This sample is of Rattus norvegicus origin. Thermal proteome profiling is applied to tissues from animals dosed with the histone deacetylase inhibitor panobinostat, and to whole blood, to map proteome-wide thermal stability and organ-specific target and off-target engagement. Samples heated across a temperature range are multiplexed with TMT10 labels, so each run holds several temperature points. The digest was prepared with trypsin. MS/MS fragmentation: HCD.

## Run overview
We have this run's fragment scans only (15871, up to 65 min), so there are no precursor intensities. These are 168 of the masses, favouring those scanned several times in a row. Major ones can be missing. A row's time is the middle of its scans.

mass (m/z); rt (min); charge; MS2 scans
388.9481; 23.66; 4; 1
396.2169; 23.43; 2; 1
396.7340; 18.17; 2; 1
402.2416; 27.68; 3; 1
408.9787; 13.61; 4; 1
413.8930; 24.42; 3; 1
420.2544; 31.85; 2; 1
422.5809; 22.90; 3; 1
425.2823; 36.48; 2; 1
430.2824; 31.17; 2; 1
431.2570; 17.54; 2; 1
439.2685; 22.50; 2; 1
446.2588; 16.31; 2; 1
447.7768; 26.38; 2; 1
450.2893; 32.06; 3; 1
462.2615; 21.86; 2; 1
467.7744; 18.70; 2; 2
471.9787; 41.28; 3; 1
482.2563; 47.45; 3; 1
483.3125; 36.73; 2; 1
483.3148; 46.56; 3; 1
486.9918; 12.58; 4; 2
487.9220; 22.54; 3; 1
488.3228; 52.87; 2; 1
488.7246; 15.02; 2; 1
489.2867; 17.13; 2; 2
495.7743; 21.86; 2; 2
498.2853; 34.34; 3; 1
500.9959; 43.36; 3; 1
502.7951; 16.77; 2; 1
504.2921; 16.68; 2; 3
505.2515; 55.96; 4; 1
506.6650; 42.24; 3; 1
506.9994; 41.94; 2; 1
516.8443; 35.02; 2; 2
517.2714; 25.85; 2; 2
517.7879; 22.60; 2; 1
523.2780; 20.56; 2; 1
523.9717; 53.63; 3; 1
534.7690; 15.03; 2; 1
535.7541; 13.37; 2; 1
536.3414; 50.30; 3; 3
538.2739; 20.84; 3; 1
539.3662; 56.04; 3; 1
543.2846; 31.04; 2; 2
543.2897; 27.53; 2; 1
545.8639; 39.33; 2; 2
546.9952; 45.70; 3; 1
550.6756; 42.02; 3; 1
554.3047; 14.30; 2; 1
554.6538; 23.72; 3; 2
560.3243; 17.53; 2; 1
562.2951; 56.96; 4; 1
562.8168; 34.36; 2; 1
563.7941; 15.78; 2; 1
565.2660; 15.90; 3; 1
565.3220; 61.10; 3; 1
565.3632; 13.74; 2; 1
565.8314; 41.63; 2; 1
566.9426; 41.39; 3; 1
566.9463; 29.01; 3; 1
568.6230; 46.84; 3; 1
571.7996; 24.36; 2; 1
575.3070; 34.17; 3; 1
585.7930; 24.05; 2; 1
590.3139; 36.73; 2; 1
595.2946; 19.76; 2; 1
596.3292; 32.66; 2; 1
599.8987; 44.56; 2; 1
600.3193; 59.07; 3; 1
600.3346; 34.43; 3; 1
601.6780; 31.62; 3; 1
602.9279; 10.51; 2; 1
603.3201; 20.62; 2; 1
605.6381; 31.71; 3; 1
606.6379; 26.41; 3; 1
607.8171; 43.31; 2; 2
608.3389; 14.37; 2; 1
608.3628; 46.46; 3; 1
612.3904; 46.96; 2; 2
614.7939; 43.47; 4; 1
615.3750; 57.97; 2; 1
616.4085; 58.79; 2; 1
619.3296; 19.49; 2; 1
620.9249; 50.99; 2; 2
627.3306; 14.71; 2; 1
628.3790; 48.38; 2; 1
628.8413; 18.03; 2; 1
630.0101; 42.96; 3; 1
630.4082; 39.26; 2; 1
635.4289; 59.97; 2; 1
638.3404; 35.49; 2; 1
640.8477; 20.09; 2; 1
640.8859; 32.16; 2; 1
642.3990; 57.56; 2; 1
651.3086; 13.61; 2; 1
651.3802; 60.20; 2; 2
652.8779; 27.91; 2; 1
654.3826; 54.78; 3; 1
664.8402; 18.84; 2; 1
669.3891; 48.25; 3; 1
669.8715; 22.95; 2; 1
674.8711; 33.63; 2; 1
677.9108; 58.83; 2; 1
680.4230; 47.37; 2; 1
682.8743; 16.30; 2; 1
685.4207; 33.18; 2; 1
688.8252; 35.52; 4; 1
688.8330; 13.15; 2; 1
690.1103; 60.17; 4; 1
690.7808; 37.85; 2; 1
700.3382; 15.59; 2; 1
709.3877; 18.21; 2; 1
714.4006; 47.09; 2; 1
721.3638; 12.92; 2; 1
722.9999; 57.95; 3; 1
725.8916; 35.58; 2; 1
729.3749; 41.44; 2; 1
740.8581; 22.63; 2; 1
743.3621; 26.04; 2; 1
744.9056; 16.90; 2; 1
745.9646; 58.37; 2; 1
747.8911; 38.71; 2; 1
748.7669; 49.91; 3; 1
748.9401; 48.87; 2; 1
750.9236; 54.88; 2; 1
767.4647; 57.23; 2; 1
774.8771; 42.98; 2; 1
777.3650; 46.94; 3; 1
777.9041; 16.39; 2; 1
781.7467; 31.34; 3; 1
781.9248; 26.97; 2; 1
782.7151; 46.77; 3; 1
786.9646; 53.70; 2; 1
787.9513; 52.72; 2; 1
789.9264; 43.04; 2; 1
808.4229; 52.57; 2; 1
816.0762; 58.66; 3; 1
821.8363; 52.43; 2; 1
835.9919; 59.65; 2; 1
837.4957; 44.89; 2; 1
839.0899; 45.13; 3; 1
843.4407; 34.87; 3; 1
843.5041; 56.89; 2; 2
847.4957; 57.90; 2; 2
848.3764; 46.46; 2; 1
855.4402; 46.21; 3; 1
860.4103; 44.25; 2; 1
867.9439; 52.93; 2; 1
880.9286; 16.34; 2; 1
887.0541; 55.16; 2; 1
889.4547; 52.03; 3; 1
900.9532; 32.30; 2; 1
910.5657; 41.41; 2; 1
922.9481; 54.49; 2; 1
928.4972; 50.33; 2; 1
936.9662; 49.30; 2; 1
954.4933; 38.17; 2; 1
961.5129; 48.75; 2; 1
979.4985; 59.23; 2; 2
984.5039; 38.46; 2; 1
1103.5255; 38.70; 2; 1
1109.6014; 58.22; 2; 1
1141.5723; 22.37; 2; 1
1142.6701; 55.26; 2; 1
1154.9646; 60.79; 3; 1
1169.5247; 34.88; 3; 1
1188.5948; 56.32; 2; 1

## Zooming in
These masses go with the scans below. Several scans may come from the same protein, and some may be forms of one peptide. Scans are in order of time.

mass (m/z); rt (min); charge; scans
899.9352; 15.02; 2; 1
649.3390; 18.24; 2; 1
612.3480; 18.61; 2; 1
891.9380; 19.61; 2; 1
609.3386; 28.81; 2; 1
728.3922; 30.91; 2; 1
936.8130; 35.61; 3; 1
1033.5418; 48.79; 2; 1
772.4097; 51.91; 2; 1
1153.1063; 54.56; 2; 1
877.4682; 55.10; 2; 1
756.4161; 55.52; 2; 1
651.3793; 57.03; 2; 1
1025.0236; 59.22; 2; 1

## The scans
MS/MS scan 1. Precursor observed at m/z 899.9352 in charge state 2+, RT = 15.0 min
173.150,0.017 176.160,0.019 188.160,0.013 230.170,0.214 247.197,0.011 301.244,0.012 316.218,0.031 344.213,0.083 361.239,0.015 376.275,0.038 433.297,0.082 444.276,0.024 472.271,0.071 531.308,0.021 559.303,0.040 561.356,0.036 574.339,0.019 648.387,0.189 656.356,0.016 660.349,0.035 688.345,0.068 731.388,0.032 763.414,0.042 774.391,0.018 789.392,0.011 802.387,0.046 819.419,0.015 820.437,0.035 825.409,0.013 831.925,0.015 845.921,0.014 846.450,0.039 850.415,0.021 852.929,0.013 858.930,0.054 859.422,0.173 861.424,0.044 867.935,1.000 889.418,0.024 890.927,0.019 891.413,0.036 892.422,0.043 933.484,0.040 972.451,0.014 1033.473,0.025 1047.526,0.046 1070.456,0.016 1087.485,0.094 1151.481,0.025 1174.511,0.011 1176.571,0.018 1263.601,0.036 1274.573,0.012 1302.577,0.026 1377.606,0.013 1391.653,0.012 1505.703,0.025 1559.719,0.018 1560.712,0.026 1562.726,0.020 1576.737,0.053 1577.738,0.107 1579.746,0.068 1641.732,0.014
Suggested sequence: (tmt)-NQSENSM(ox)DSQGK(tmt) (secure, 99%)
Source protein: Leucine-rich repeat flightless-interacting protein 1 (Lrrfip1, Q66HF9)
What each peak is: 376.275 = y1 | 433.297 = y2 | 561.356 = y3 | 648.387 = y4 | 763.414 = y5 | 344.213 = b1 | 472.271 = b2 | 559.303 = b3 | 688.345 = b4 | 802.387 = b5 | 889.418 = b6 | 1151.481 = b8 | 846.450 = y6-64 | 933.484 = y7-64 | 1047.526 = y8-64 | 1176.571 = y9-64 | 1263.601 = y10-64 | 1391.653 = y11-64 | 972.451 = b7-64 | 1087.485 = b8-64 | 1174.511 = b9-64 | 1302.577 = b10-64 | 316.218 = a1 | 444.276 = a2 | 531.308 = a3 | 660.349 = a4 | 774.391 = a5 | 861.424 = a6 | 867.935 = precursor-64^2 | 890.927 = precursor-18^2 | 891.413 = precursor-17^2 | 230.170 = whole tag

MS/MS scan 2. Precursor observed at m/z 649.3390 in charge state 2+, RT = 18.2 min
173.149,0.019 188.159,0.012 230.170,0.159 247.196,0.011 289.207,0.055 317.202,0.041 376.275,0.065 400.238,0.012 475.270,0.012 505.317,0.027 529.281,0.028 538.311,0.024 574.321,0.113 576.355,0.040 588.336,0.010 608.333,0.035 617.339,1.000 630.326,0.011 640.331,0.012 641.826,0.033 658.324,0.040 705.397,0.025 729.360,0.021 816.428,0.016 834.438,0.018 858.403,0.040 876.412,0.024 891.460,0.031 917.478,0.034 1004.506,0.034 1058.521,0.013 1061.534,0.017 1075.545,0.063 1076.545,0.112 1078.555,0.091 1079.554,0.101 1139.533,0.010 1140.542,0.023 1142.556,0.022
Suggested sequence: (tmt)-SM(ox)EEAEK(tmt) (probable, 90%)
Source protein: Transforming, acidic coiled-coil containing protein 3 (Tacc3, A0A8I5Y652)
What each peak is: 376.275 = y1 | 505.317 = y2 | 576.355 = y3 | 705.397 = y4 | 834.438 = y5 | 317.202 = b1 | 816.428 = y5-18 | 917.478 = y6-64 | 400.238 = b2-64 | 529.281 = b3-64 | 658.324 = b4-64 | 729.360 = b5-64 | 858.403 = b6-64 | 289.207 = a1 | 617.339 = precursor-64^2 | 640.331 = precursor-18^2 | 230.170 = whole tag

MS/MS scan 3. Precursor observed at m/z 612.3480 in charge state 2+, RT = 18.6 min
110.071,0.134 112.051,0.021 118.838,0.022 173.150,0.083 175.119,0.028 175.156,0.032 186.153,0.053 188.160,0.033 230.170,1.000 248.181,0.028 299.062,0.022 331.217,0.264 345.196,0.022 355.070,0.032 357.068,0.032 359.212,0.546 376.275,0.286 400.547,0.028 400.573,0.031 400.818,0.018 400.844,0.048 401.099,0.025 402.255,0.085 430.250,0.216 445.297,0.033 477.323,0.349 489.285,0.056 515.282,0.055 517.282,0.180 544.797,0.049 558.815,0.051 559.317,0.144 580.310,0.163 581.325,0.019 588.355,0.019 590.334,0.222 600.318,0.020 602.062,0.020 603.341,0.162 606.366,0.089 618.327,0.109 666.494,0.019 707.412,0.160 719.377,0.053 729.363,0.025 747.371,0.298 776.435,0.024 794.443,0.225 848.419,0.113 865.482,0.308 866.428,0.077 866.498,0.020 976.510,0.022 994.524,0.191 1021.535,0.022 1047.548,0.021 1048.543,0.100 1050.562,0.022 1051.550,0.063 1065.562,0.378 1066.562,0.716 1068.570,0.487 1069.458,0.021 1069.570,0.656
Suggested sequence: (tmt)-EASTETK(tmt) (secure, 99%)
Source protein: KRR1 small subunit processome component (Krr1, A6IGI0)
What each peak is: 376.275 = y1 | 477.323 = y2 | 606.366 = y3 | 707.412 = y4 | 794.443 = y5 | 865.482 = y6 | 359.212 = b1 | 430.250 = b2 | 517.282 = b3 | 618.327 = b4 | 747.371 = b5 | 848.419 = b6 | 588.355 = y3-18 | 776.435 = y5-18 | 600.318 = b4-18 | 729.363 = b5-18 | 331.217 = a1 | 402.255 = a2 | 489.285 = a3 | 590.334 = a4 | 719.377 = a5 | 603.341 = precursor-18^2 | 230.170 = whole tag

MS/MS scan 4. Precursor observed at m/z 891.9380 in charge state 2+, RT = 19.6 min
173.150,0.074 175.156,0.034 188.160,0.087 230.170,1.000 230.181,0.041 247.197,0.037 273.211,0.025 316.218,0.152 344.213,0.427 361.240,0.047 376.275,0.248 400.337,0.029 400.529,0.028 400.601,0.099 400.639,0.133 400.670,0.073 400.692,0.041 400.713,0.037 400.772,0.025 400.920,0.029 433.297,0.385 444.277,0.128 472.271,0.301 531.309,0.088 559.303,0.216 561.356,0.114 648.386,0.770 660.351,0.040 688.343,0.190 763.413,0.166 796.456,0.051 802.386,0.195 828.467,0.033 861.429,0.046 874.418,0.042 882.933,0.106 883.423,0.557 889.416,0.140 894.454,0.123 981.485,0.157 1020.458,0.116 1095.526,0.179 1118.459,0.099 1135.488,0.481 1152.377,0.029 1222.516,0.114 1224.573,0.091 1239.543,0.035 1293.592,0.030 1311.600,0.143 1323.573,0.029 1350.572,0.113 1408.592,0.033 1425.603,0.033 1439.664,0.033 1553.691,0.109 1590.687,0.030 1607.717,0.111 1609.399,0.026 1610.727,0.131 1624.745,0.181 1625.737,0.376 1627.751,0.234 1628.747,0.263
Relative to scan 1, this peptide measures about 15.99 Da lighter. Shared peaks include that scan's b4, b5, b6, y1, y2, y3, y4 and y5. Shifted by that mass: scan 1's b8 to 1135.488.
Suggested sequence: (tmt)-NQSENSMDSQGK(tmt) (secure, 99%)
Source protein: Leucine-rich repeat flightless-interacting protein 1 (Lrrfip1, Q66HF9)
What each peak is: 376.275 = y1 | 433.297 = y2 | 561.356 = y3 | 648.386 = y4 | 763.413 = y5 | 894.454 = y6 | 981.485 = y7 | 1095.526 = y8 | 1224.573 = y9 | 1311.600 = y10 | 1439.664 = y11 | 344.213 = b1 | 472.271 = b2 | 559.303 = b3 | 688.343 = b4 | 802.386 = b5 | 889.416 = b6 | 1020.458 = b7 | 1135.488 = b8 | 1222.516 = b9 | 1350.572 = b10 | 1293.592 = y10-18 | 1118.459 = b8-17 | 316.218 = a1 | 444.277 = a2 | 531.309 = a3 | 660.351 = a4 | 861.429 = a6 | 882.933 = precursor-18^2 | 883.423 = precursor-17^2 | 230.170 = whole tag

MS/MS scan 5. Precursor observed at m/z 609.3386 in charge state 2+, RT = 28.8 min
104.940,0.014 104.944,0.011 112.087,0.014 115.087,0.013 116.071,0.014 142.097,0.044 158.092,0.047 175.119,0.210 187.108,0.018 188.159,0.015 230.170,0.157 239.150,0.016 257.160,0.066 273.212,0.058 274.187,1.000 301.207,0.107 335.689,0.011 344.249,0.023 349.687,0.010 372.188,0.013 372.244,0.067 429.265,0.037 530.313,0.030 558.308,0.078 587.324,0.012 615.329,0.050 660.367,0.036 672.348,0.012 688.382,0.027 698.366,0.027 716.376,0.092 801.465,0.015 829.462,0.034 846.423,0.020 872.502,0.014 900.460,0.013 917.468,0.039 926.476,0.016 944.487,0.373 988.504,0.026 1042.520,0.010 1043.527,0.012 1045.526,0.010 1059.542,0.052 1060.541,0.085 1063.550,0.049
Suggested sequence: (tmt)-AAGEGTLDVR (secure, 99%)
Source protein: a variant or close relative of Leucine-rich repeat flightless-interacting protein 1 (Lrrfip1, Q66HF9)
What each peak is: 175.119 = y1 | 274.187 = y2 | 660.367 = y6 | 846.423 = y8 | 917.468 = y9 | 301.207 = b1 | 372.244 = b2 | 429.265 = b3 | 558.308 = b4 | 615.329 = b5 | 716.376 = b6 | 829.462 = b7 | 944.487 = b8 | 158.092 = y1-17 | 257.160 = y2-17 | 372.188 = y3-17 | 698.366 = b6-18 | 926.476 = b8-18 | 273.212 = a1 | 344.249 = a2 | 530.313 = a4 | 688.382 = a6 | 801.465 = a7 | 112.087 = imm R-17 | 230.170 = whole tag

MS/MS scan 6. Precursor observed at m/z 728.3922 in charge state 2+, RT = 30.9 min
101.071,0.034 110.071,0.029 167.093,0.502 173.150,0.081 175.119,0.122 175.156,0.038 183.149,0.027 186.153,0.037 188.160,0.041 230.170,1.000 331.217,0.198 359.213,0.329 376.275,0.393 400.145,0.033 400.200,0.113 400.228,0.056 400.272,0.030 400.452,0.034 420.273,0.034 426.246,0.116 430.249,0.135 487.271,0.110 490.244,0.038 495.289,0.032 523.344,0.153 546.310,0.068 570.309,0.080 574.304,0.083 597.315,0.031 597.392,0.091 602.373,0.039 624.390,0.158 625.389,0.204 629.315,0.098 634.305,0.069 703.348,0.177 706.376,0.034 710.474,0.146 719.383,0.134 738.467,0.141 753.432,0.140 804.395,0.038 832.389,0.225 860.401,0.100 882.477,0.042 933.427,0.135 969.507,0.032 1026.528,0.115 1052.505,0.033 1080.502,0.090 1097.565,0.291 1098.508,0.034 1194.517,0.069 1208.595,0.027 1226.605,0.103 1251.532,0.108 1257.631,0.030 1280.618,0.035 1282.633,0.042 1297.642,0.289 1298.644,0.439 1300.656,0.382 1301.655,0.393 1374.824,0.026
Suggested sequence: (tmt)-EAGSEETFK(tmt) (secure, 99%)
Source protein: Chloride channel calcium activated 4-like (Clca4l, G3V9L9)
What each peak is: 376.275 = y1 | 523.344 = y2 | 624.390 = y3 | 753.432 = y4 | 882.477 = y5 | 969.507 = y6 | 1026.528 = y7 | 1097.565 = y8 | 359.213 = b1 | 430.249 = b2 | 487.271 = b3 | 574.304 = b4 | 703.348 = b5 | 832.389 = b6 | 933.427 = b7 | 1080.502 = b8 | 331.217 = a1 | 546.310 = a4 | 804.395 = a6 | 1052.505 = a8 | 719.383 = precursor-18^2 | 230.170 = whole tag

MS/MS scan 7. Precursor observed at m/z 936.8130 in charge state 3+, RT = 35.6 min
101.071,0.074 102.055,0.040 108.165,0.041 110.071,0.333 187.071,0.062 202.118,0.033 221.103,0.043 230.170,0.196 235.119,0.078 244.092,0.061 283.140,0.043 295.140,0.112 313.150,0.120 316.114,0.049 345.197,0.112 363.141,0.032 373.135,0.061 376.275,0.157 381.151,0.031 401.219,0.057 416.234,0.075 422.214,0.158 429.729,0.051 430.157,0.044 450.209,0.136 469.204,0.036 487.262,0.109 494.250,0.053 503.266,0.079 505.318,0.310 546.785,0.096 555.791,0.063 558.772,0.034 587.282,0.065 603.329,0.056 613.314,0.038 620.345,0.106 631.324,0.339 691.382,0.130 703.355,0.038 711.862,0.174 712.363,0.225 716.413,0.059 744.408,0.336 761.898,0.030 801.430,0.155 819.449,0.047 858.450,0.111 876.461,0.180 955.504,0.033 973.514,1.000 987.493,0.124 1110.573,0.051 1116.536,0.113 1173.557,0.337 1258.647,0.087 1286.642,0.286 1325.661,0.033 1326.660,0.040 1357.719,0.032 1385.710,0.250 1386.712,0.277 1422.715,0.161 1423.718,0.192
Suggested sequence: (tmt)-DASQIGGEEGLVPSQHPGQADEK(tmt) as its M+1 isotope (secure, 99%)
Source protein: Leucine-rich repeat flightless-interacting protein 1 (Lrrfip1, Q66HF9)
What each peak is: 376.275 = y1 | 505.318 = y2 | 620.345 = y3 | 691.382 = y4 | 876.461 = y6 | 973.514 = y7 | 487.262 = y7^2 | 1110.573 = y8 | 555.791 = y8^2 | 1325.661 = y10 | 1422.715 = y11 | 711.862 = y11^2 | 345.197 = b1 | 416.234 = b2 | 503.266 = b3 | 631.324 = b4 | 744.408 = b5 | 801.430 = b6 | 858.450 = b7 | 987.493 = b8 | 1116.536 = b9 | 1173.557 = b10 | 1286.642 = b11 | 1385.710 = b12 | 401.219 = y5-18^2 | 429.729 = y6-18^2 | 955.504 = y7-18 | 546.785 = y8-18^2 | 703.355 = y11-17^2 | 613.314 = b4-18 | 603.329 = a4 | 716.413 = a5 | 1258.647 = a11 | 1357.719 = a12 | 187.071 = int. GE | 235.119 = int. HP | 244.092 = int. GGE | 283.140 = int. PGQ | 295.140 = int. PSQ-18 | 313.150 = int. PSQ | 316.114 = int. GEE | 373.135 = int. GGEE | 450.209 = int. PSQH | 469.204 = int. PGQAD | 101.071 = imm Q | 102.055 = imm E | 110.071 = imm H | 230.170 = whole tag | 712.363 = y11^2 isotope | 1326.660 = y10 isotope | 1386.712 = b12 isotope | 1423.718 = y11 isotope

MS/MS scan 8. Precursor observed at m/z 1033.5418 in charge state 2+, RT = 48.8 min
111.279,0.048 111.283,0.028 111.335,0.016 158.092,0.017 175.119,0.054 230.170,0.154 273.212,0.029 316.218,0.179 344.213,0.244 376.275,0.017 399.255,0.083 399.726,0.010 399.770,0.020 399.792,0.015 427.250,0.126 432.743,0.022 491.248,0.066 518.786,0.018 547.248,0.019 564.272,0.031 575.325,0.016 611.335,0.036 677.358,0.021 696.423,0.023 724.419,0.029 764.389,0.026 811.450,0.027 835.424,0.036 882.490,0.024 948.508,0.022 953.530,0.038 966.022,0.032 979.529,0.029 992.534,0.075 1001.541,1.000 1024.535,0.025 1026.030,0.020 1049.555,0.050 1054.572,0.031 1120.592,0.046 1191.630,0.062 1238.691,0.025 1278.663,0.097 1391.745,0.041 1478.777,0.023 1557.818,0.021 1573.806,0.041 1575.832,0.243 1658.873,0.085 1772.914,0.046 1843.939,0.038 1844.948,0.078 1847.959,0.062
Suggested sequence: (tmt)-NM(ox)PSLSAATLASLGGTSSR (secure, 99%)
Source protein: Leucine-rich repeat flightless-interacting protein 1 (Lrrfip1, Q66HF9)
What each peak is: 175.119 = y1 | 564.272 = y6 | 677.358 = y7 | 764.389 = y8 | 835.424 = y9 | 948.508 = y10 | 1049.555 = y11 | 1120.592 = y12 | 1191.630 = y13 | 1278.663 = y14 | 1391.745 = y15 | 1478.777 = y16 | 1575.832 = y17 | 344.213 = b1 | 491.248 = b2 | 158.092 = y1-17 | 547.248 = y6-17 | 1557.818 = y17-18 | 1658.873 = y18-64 | 427.250 = b2-64 | 611.335 = b4-64 | 724.419 = b5-64 | 811.450 = b6-64 | 882.490 = b7-64 | 1054.572 = b9-64 | 1238.691 = b11-64 | 316.218 = a1 | 1001.541 = precursor-64^2 | 1024.535 = precursor-18^2 | 230.170 = whole tag

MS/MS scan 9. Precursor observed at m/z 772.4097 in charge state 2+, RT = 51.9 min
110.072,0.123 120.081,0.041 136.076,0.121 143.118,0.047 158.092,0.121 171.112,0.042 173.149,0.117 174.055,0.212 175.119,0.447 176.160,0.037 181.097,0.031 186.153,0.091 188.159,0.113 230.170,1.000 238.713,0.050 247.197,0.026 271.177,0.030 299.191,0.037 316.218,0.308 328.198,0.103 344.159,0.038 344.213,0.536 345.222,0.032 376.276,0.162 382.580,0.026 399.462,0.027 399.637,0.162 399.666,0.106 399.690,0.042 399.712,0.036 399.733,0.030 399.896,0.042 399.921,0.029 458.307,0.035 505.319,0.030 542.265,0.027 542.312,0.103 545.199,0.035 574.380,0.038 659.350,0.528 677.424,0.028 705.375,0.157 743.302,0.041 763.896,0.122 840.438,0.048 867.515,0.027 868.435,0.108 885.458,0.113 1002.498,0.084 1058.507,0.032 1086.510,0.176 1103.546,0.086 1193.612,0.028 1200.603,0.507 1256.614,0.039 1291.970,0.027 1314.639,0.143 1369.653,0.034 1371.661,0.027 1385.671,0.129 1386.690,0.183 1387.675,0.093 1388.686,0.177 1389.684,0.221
Suggested sequence: (tmt)-NPTYYW(diox)IGIR (probable, 90%)
Source protein: L-selectin (Sell, P30836)
What each peak is: 175.119 = y1 | 345.222 = y3 | 458.307 = y4 | 1002.498 = y7 | 1103.546 = y8 | 1200.603 = y9 | 344.213 = b1 | 542.312 = b3 | 705.375 = b4 | 868.435 = b5 | 1086.510 = b6 | 1256.614 = b8 | 158.092 = y1-17 | 271.177 = y2-17 | 328.198 = y3-17 | 659.350 = y5-17 | 316.218 = a1 | 840.438 = a5 | 1058.507 = a6 | 763.896 = precursor-17^2 | 143.118 = int. IG-28 | 171.112 = int. IG | 545.199 = int. YYW(diox) | 743.302 = int. PTYYW(diox) | 136.076 = imm Y | 230.170 = whole tag

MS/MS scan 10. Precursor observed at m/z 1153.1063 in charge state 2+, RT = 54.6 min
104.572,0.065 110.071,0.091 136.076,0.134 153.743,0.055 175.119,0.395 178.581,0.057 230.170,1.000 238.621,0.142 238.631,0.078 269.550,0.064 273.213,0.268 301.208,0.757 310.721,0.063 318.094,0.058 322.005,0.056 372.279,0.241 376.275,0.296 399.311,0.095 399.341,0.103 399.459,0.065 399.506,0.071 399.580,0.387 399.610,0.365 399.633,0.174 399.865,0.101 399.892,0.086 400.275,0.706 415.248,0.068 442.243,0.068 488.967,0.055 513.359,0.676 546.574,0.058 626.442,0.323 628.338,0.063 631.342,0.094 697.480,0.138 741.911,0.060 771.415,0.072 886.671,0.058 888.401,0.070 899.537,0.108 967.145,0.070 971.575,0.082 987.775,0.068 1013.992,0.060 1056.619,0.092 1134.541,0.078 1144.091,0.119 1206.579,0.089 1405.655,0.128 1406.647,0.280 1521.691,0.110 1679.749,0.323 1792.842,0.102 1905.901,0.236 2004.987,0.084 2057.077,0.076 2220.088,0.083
Suggested sequence: (tmt)-AVLLASDAEAC(cam)TLEEVVER as its M+1 isotope (secure, 99%)
Source protein: Inverted formin 2 (Inf2, A0ABK0LVR6)
What each peak is: 175.119 = y1 | 631.342 = y5 | 1134.541 = y9 | 1405.655 = y12 | 301.208 = b1 | 400.275 = b2 | 513.359 = b3 | 626.442 = b4 | 697.480 = b5 | 899.537 = b7 | 273.213 = a1 | 372.279 = a2 | 1144.091 = precursor-17^2 | 230.170 = whole tag | 1406.647 = y12 isotope

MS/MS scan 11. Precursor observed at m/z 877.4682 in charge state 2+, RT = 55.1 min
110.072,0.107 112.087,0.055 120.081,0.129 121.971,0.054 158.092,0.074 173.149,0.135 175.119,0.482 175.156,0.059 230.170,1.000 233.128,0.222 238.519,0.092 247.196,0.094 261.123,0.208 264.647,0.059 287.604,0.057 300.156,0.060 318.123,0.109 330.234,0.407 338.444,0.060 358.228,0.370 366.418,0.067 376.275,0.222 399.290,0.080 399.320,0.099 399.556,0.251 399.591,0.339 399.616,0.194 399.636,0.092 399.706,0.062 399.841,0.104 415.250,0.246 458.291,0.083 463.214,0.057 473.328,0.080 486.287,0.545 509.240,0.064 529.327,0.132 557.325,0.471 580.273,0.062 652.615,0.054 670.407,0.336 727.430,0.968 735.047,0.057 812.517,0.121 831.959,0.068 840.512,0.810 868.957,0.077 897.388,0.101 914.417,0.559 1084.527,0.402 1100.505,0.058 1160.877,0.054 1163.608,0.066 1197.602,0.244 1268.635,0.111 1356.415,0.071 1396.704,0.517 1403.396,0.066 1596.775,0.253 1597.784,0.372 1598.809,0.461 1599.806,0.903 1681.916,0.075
Suggested sequence: (tmt)-QGAALGIPYFTAC(cam)R (secure, 99%)
Source protein: Quinone oxidoreductase (Cryz, Q6AYT0)
What each peak is: 175.119 = y1 | 914.417 = y7 | 1084.527 = y9 | 1197.602 = y10 | 1268.635 = y11 | 1396.704 = y13 | 358.228 = b1 | 415.250 = b2 | 486.287 = b3 | 557.325 = b4 | 670.407 = b5 | 727.430 = b6 | 840.512 = b7 | 158.092 = y1-17 | 318.123 = y2-17 | 897.388 = y7-17 | 330.234 = a1 | 458.291 = a3 | 529.327 = a4 | 812.517 = a7 | 868.957 = precursor-17^2 | 233.128 = int. PY-28 | 261.123 = int. PY | 509.240 = int. PYFT | 580.273 = int. PYFTA | 112.087 = imm R-17 | 120.081 = imm F | 230.170 = whole tag

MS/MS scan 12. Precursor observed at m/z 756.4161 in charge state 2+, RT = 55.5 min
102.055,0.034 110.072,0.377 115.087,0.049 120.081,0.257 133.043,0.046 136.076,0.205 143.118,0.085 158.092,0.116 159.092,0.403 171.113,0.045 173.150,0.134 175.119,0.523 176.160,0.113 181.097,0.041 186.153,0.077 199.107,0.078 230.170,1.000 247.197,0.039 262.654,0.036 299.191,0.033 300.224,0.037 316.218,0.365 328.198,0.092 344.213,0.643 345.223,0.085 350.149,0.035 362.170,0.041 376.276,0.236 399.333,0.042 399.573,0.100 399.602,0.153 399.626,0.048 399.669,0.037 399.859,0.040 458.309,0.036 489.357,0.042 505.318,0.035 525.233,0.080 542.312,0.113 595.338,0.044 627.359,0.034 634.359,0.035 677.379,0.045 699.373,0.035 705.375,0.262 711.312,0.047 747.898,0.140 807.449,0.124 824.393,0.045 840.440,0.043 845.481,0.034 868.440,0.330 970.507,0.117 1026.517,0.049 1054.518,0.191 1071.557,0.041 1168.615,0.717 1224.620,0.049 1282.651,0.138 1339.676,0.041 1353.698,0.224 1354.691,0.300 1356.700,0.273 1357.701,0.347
Relative to scan 9, this peptide measures about 31.99 Da lighter. Shared peaks include that scan's b1, b3, b4, b5, y1, y3 and y4. Moved by the same mass: that scan's b6 to 1054.518, b8 to 1224.620, y7 to 970.507, y8 to 1071.557, y9 to 1168.615.
Suggested sequence: (tmt)-NPTYYWIGIR (secure, 99%)
Source protein: L-selectin (Sell, P30836)
What each peak is: 175.119 = y1 | 345.223 = y3 | 458.309 = y4 | 807.449 = y6 | 970.507 = y7 | 1071.557 = y8 | 1168.615 = y9 | 344.213 = b1 | 542.312 = b3 | 705.375 = b4 | 868.440 = b5 | 1054.518 = b6 | 1224.620 = b8 | 158.092 = y1-17 | 328.198 = y3-17 | 627.359 = y5-17 | 316.218 = a1 | 677.379 = a4 | 840.440 = a5 | 1026.517 = a6 | 747.898 = precursor-17^2 | 143.118 = int. IG-28 | 171.113 = int. IG | 181.097 = int. PT-18 | 199.107 = int. PT | 350.149 = int. YW | 362.170 = int. PTY | 525.233 = int. PTYY | 711.312 = int. PTYYW | 824.393 = int. PTYYWI | 136.076 = imm Y | 159.092 = imm W | 230.170 = whole tag

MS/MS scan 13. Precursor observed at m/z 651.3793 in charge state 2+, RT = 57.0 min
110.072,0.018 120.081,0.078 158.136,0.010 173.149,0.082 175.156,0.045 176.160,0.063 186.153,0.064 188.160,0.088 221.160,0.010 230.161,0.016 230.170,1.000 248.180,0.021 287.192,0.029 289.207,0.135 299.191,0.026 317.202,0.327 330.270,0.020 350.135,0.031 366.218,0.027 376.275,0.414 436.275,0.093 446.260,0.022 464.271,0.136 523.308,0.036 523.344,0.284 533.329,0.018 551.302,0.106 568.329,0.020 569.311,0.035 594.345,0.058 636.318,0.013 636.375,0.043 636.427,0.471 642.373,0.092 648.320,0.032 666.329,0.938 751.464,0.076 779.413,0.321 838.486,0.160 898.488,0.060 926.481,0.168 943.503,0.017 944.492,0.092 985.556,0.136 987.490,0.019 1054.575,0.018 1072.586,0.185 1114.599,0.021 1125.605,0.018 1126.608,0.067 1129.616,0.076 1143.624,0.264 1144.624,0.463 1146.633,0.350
Suggested sequence: (tmt)-SFSDLFK(tmt) (secure, 99%)
Source protein: Transforming, acidic coiled-coil containing protein 3 (Tacc3, A0A8I5Y652)
What each peak is: 376.275 = y1 | 523.344 = y2 | 636.427 = y3 | 838.486 = y5 | 985.556 = y6 | 317.202 = b1 | 464.271 = b2 | 551.302 = b3 | 666.329 = b4 | 779.413 = b5 | 926.481 = b6 | 446.260 = b2-18 | 648.320 = b4-18 | 289.207 = a1 | 436.275 = a2 | 523.308 = a3 | 898.488 = a6 | 642.373 = precursor-18^2 | 350.135 = int. FSD | 120.081 = imm F | 230.170 = whole tag

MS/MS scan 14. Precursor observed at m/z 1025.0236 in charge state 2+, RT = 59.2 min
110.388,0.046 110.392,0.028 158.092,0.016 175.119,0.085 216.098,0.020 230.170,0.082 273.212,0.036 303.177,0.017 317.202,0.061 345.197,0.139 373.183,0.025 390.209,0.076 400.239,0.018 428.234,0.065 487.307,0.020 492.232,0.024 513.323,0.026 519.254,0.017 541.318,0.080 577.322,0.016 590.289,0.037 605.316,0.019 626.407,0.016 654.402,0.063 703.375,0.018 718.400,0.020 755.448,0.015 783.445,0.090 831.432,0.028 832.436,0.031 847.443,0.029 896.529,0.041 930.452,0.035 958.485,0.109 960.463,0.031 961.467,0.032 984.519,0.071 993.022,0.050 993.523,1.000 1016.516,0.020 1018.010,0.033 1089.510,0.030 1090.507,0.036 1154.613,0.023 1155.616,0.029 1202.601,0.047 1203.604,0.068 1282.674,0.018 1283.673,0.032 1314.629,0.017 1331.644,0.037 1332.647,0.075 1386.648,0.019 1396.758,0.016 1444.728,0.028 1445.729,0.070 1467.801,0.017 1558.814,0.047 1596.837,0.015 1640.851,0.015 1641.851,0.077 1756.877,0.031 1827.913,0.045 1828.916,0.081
Suggested sequence: (tmt)-DM(ox)LLELEEQLAESQR (secure, 99%)
Source protein: Leucine-rich repeat flightless-interacting protein 1 (Lrrfip1, Q66HF9)
What each peak is: 175.119 = y1 | 303.177 = y2 | 390.209 = y3 | 519.254 = y4 | 590.289 = y5 | 703.375 = y6 | 831.432 = y7 | 1089.510 = y9 | 1202.601 = y10 | 1331.644 = y11 | 1444.728 = y12 | 345.197 = b1 | 492.232 = b2 | 605.316 = b3 | 718.400 = b4 | 847.443 = b5 | 158.092 = y1-17 | 373.183 = y3-17 | 1314.629 = y11-17 | 1640.851 = y14-64 | 428.234 = b2-64 | 541.318 = b3-64 | 654.402 = b4-64 | 783.445 = b5-64 | 896.529 = b6-64 | 1154.613 = b8-64 | 1282.674 = b9-64 | 317.202 = a1 | 577.322 = a3 | 993.022 = precursor-64^2 | 1016.516 = precursor-17^2 | 230.170 = whole tag | 1090.507 = y9 isotope | 1155.616 = b8-64 isotope | 1203.604 = y10 isotope

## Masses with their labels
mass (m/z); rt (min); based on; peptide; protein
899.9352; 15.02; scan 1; (tmt)-NQSENSM(ox)DSQGK(tmt); Lrrfip1
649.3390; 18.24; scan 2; (tmt)-SM(ox)EEAEK(tmt); Tacc3
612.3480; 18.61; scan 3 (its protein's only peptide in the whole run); (tmt)-EASTETK(tmt); Krr1 (rests on one peptide)
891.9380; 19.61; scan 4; (tmt)-NQSENSMDSQGK(tmt); Lrrfip1
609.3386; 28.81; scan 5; (tmt)-AAGEGTLDVR; a variant or close relative of Lrrfip1
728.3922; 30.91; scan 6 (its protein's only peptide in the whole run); (tmt)-EAGSEETFK(tmt); Clca4l (rests on one peptide)
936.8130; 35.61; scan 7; (tmt)-DASQIGGEEGLVPSQHPGQADEK(tmt) as its M+1 isotope; Lrrfip1
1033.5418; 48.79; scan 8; (tmt)-NM(ox)PSLSAATLASLGGTSSR; Lrrfip1
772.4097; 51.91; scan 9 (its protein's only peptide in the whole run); (tmt)-NPTYYW(diox)IGIR; Sell (rests on one peptide)
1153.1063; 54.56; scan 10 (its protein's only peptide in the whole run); (tmt)-AVLLASDAEAC(cam)TLEEVVER as its M+1 isotope; Inf2 (rests on one peptide)
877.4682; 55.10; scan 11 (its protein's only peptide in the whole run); (tmt)-QGAALGIPYFTAC(cam)R; Cryz (rests on one peptide)
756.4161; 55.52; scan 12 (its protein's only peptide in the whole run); (tmt)-NPTYYWIGIR; Sell (rests on one peptide)
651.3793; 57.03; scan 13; (tmt)-SFSDLFK(tmt); Tacc3
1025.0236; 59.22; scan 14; (tmt)-DM(ox)LLELEEQLAESQR; Lrrfip1

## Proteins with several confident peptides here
- Scans 1, 4, 5, 7, 8 and 14: 5 peptides of Leucine-rich repeat flightless-interacting protein 1 (Lrrfip1, Q66HF9) or of its close relatives.
- Scans 2 and 13: 2 peptides of Transforming, acidic coiled-coil containing protein 3 (Tacc3, A0A8I5Y652). These scans cover residues 545-551 and 580-586 of its 698 residues.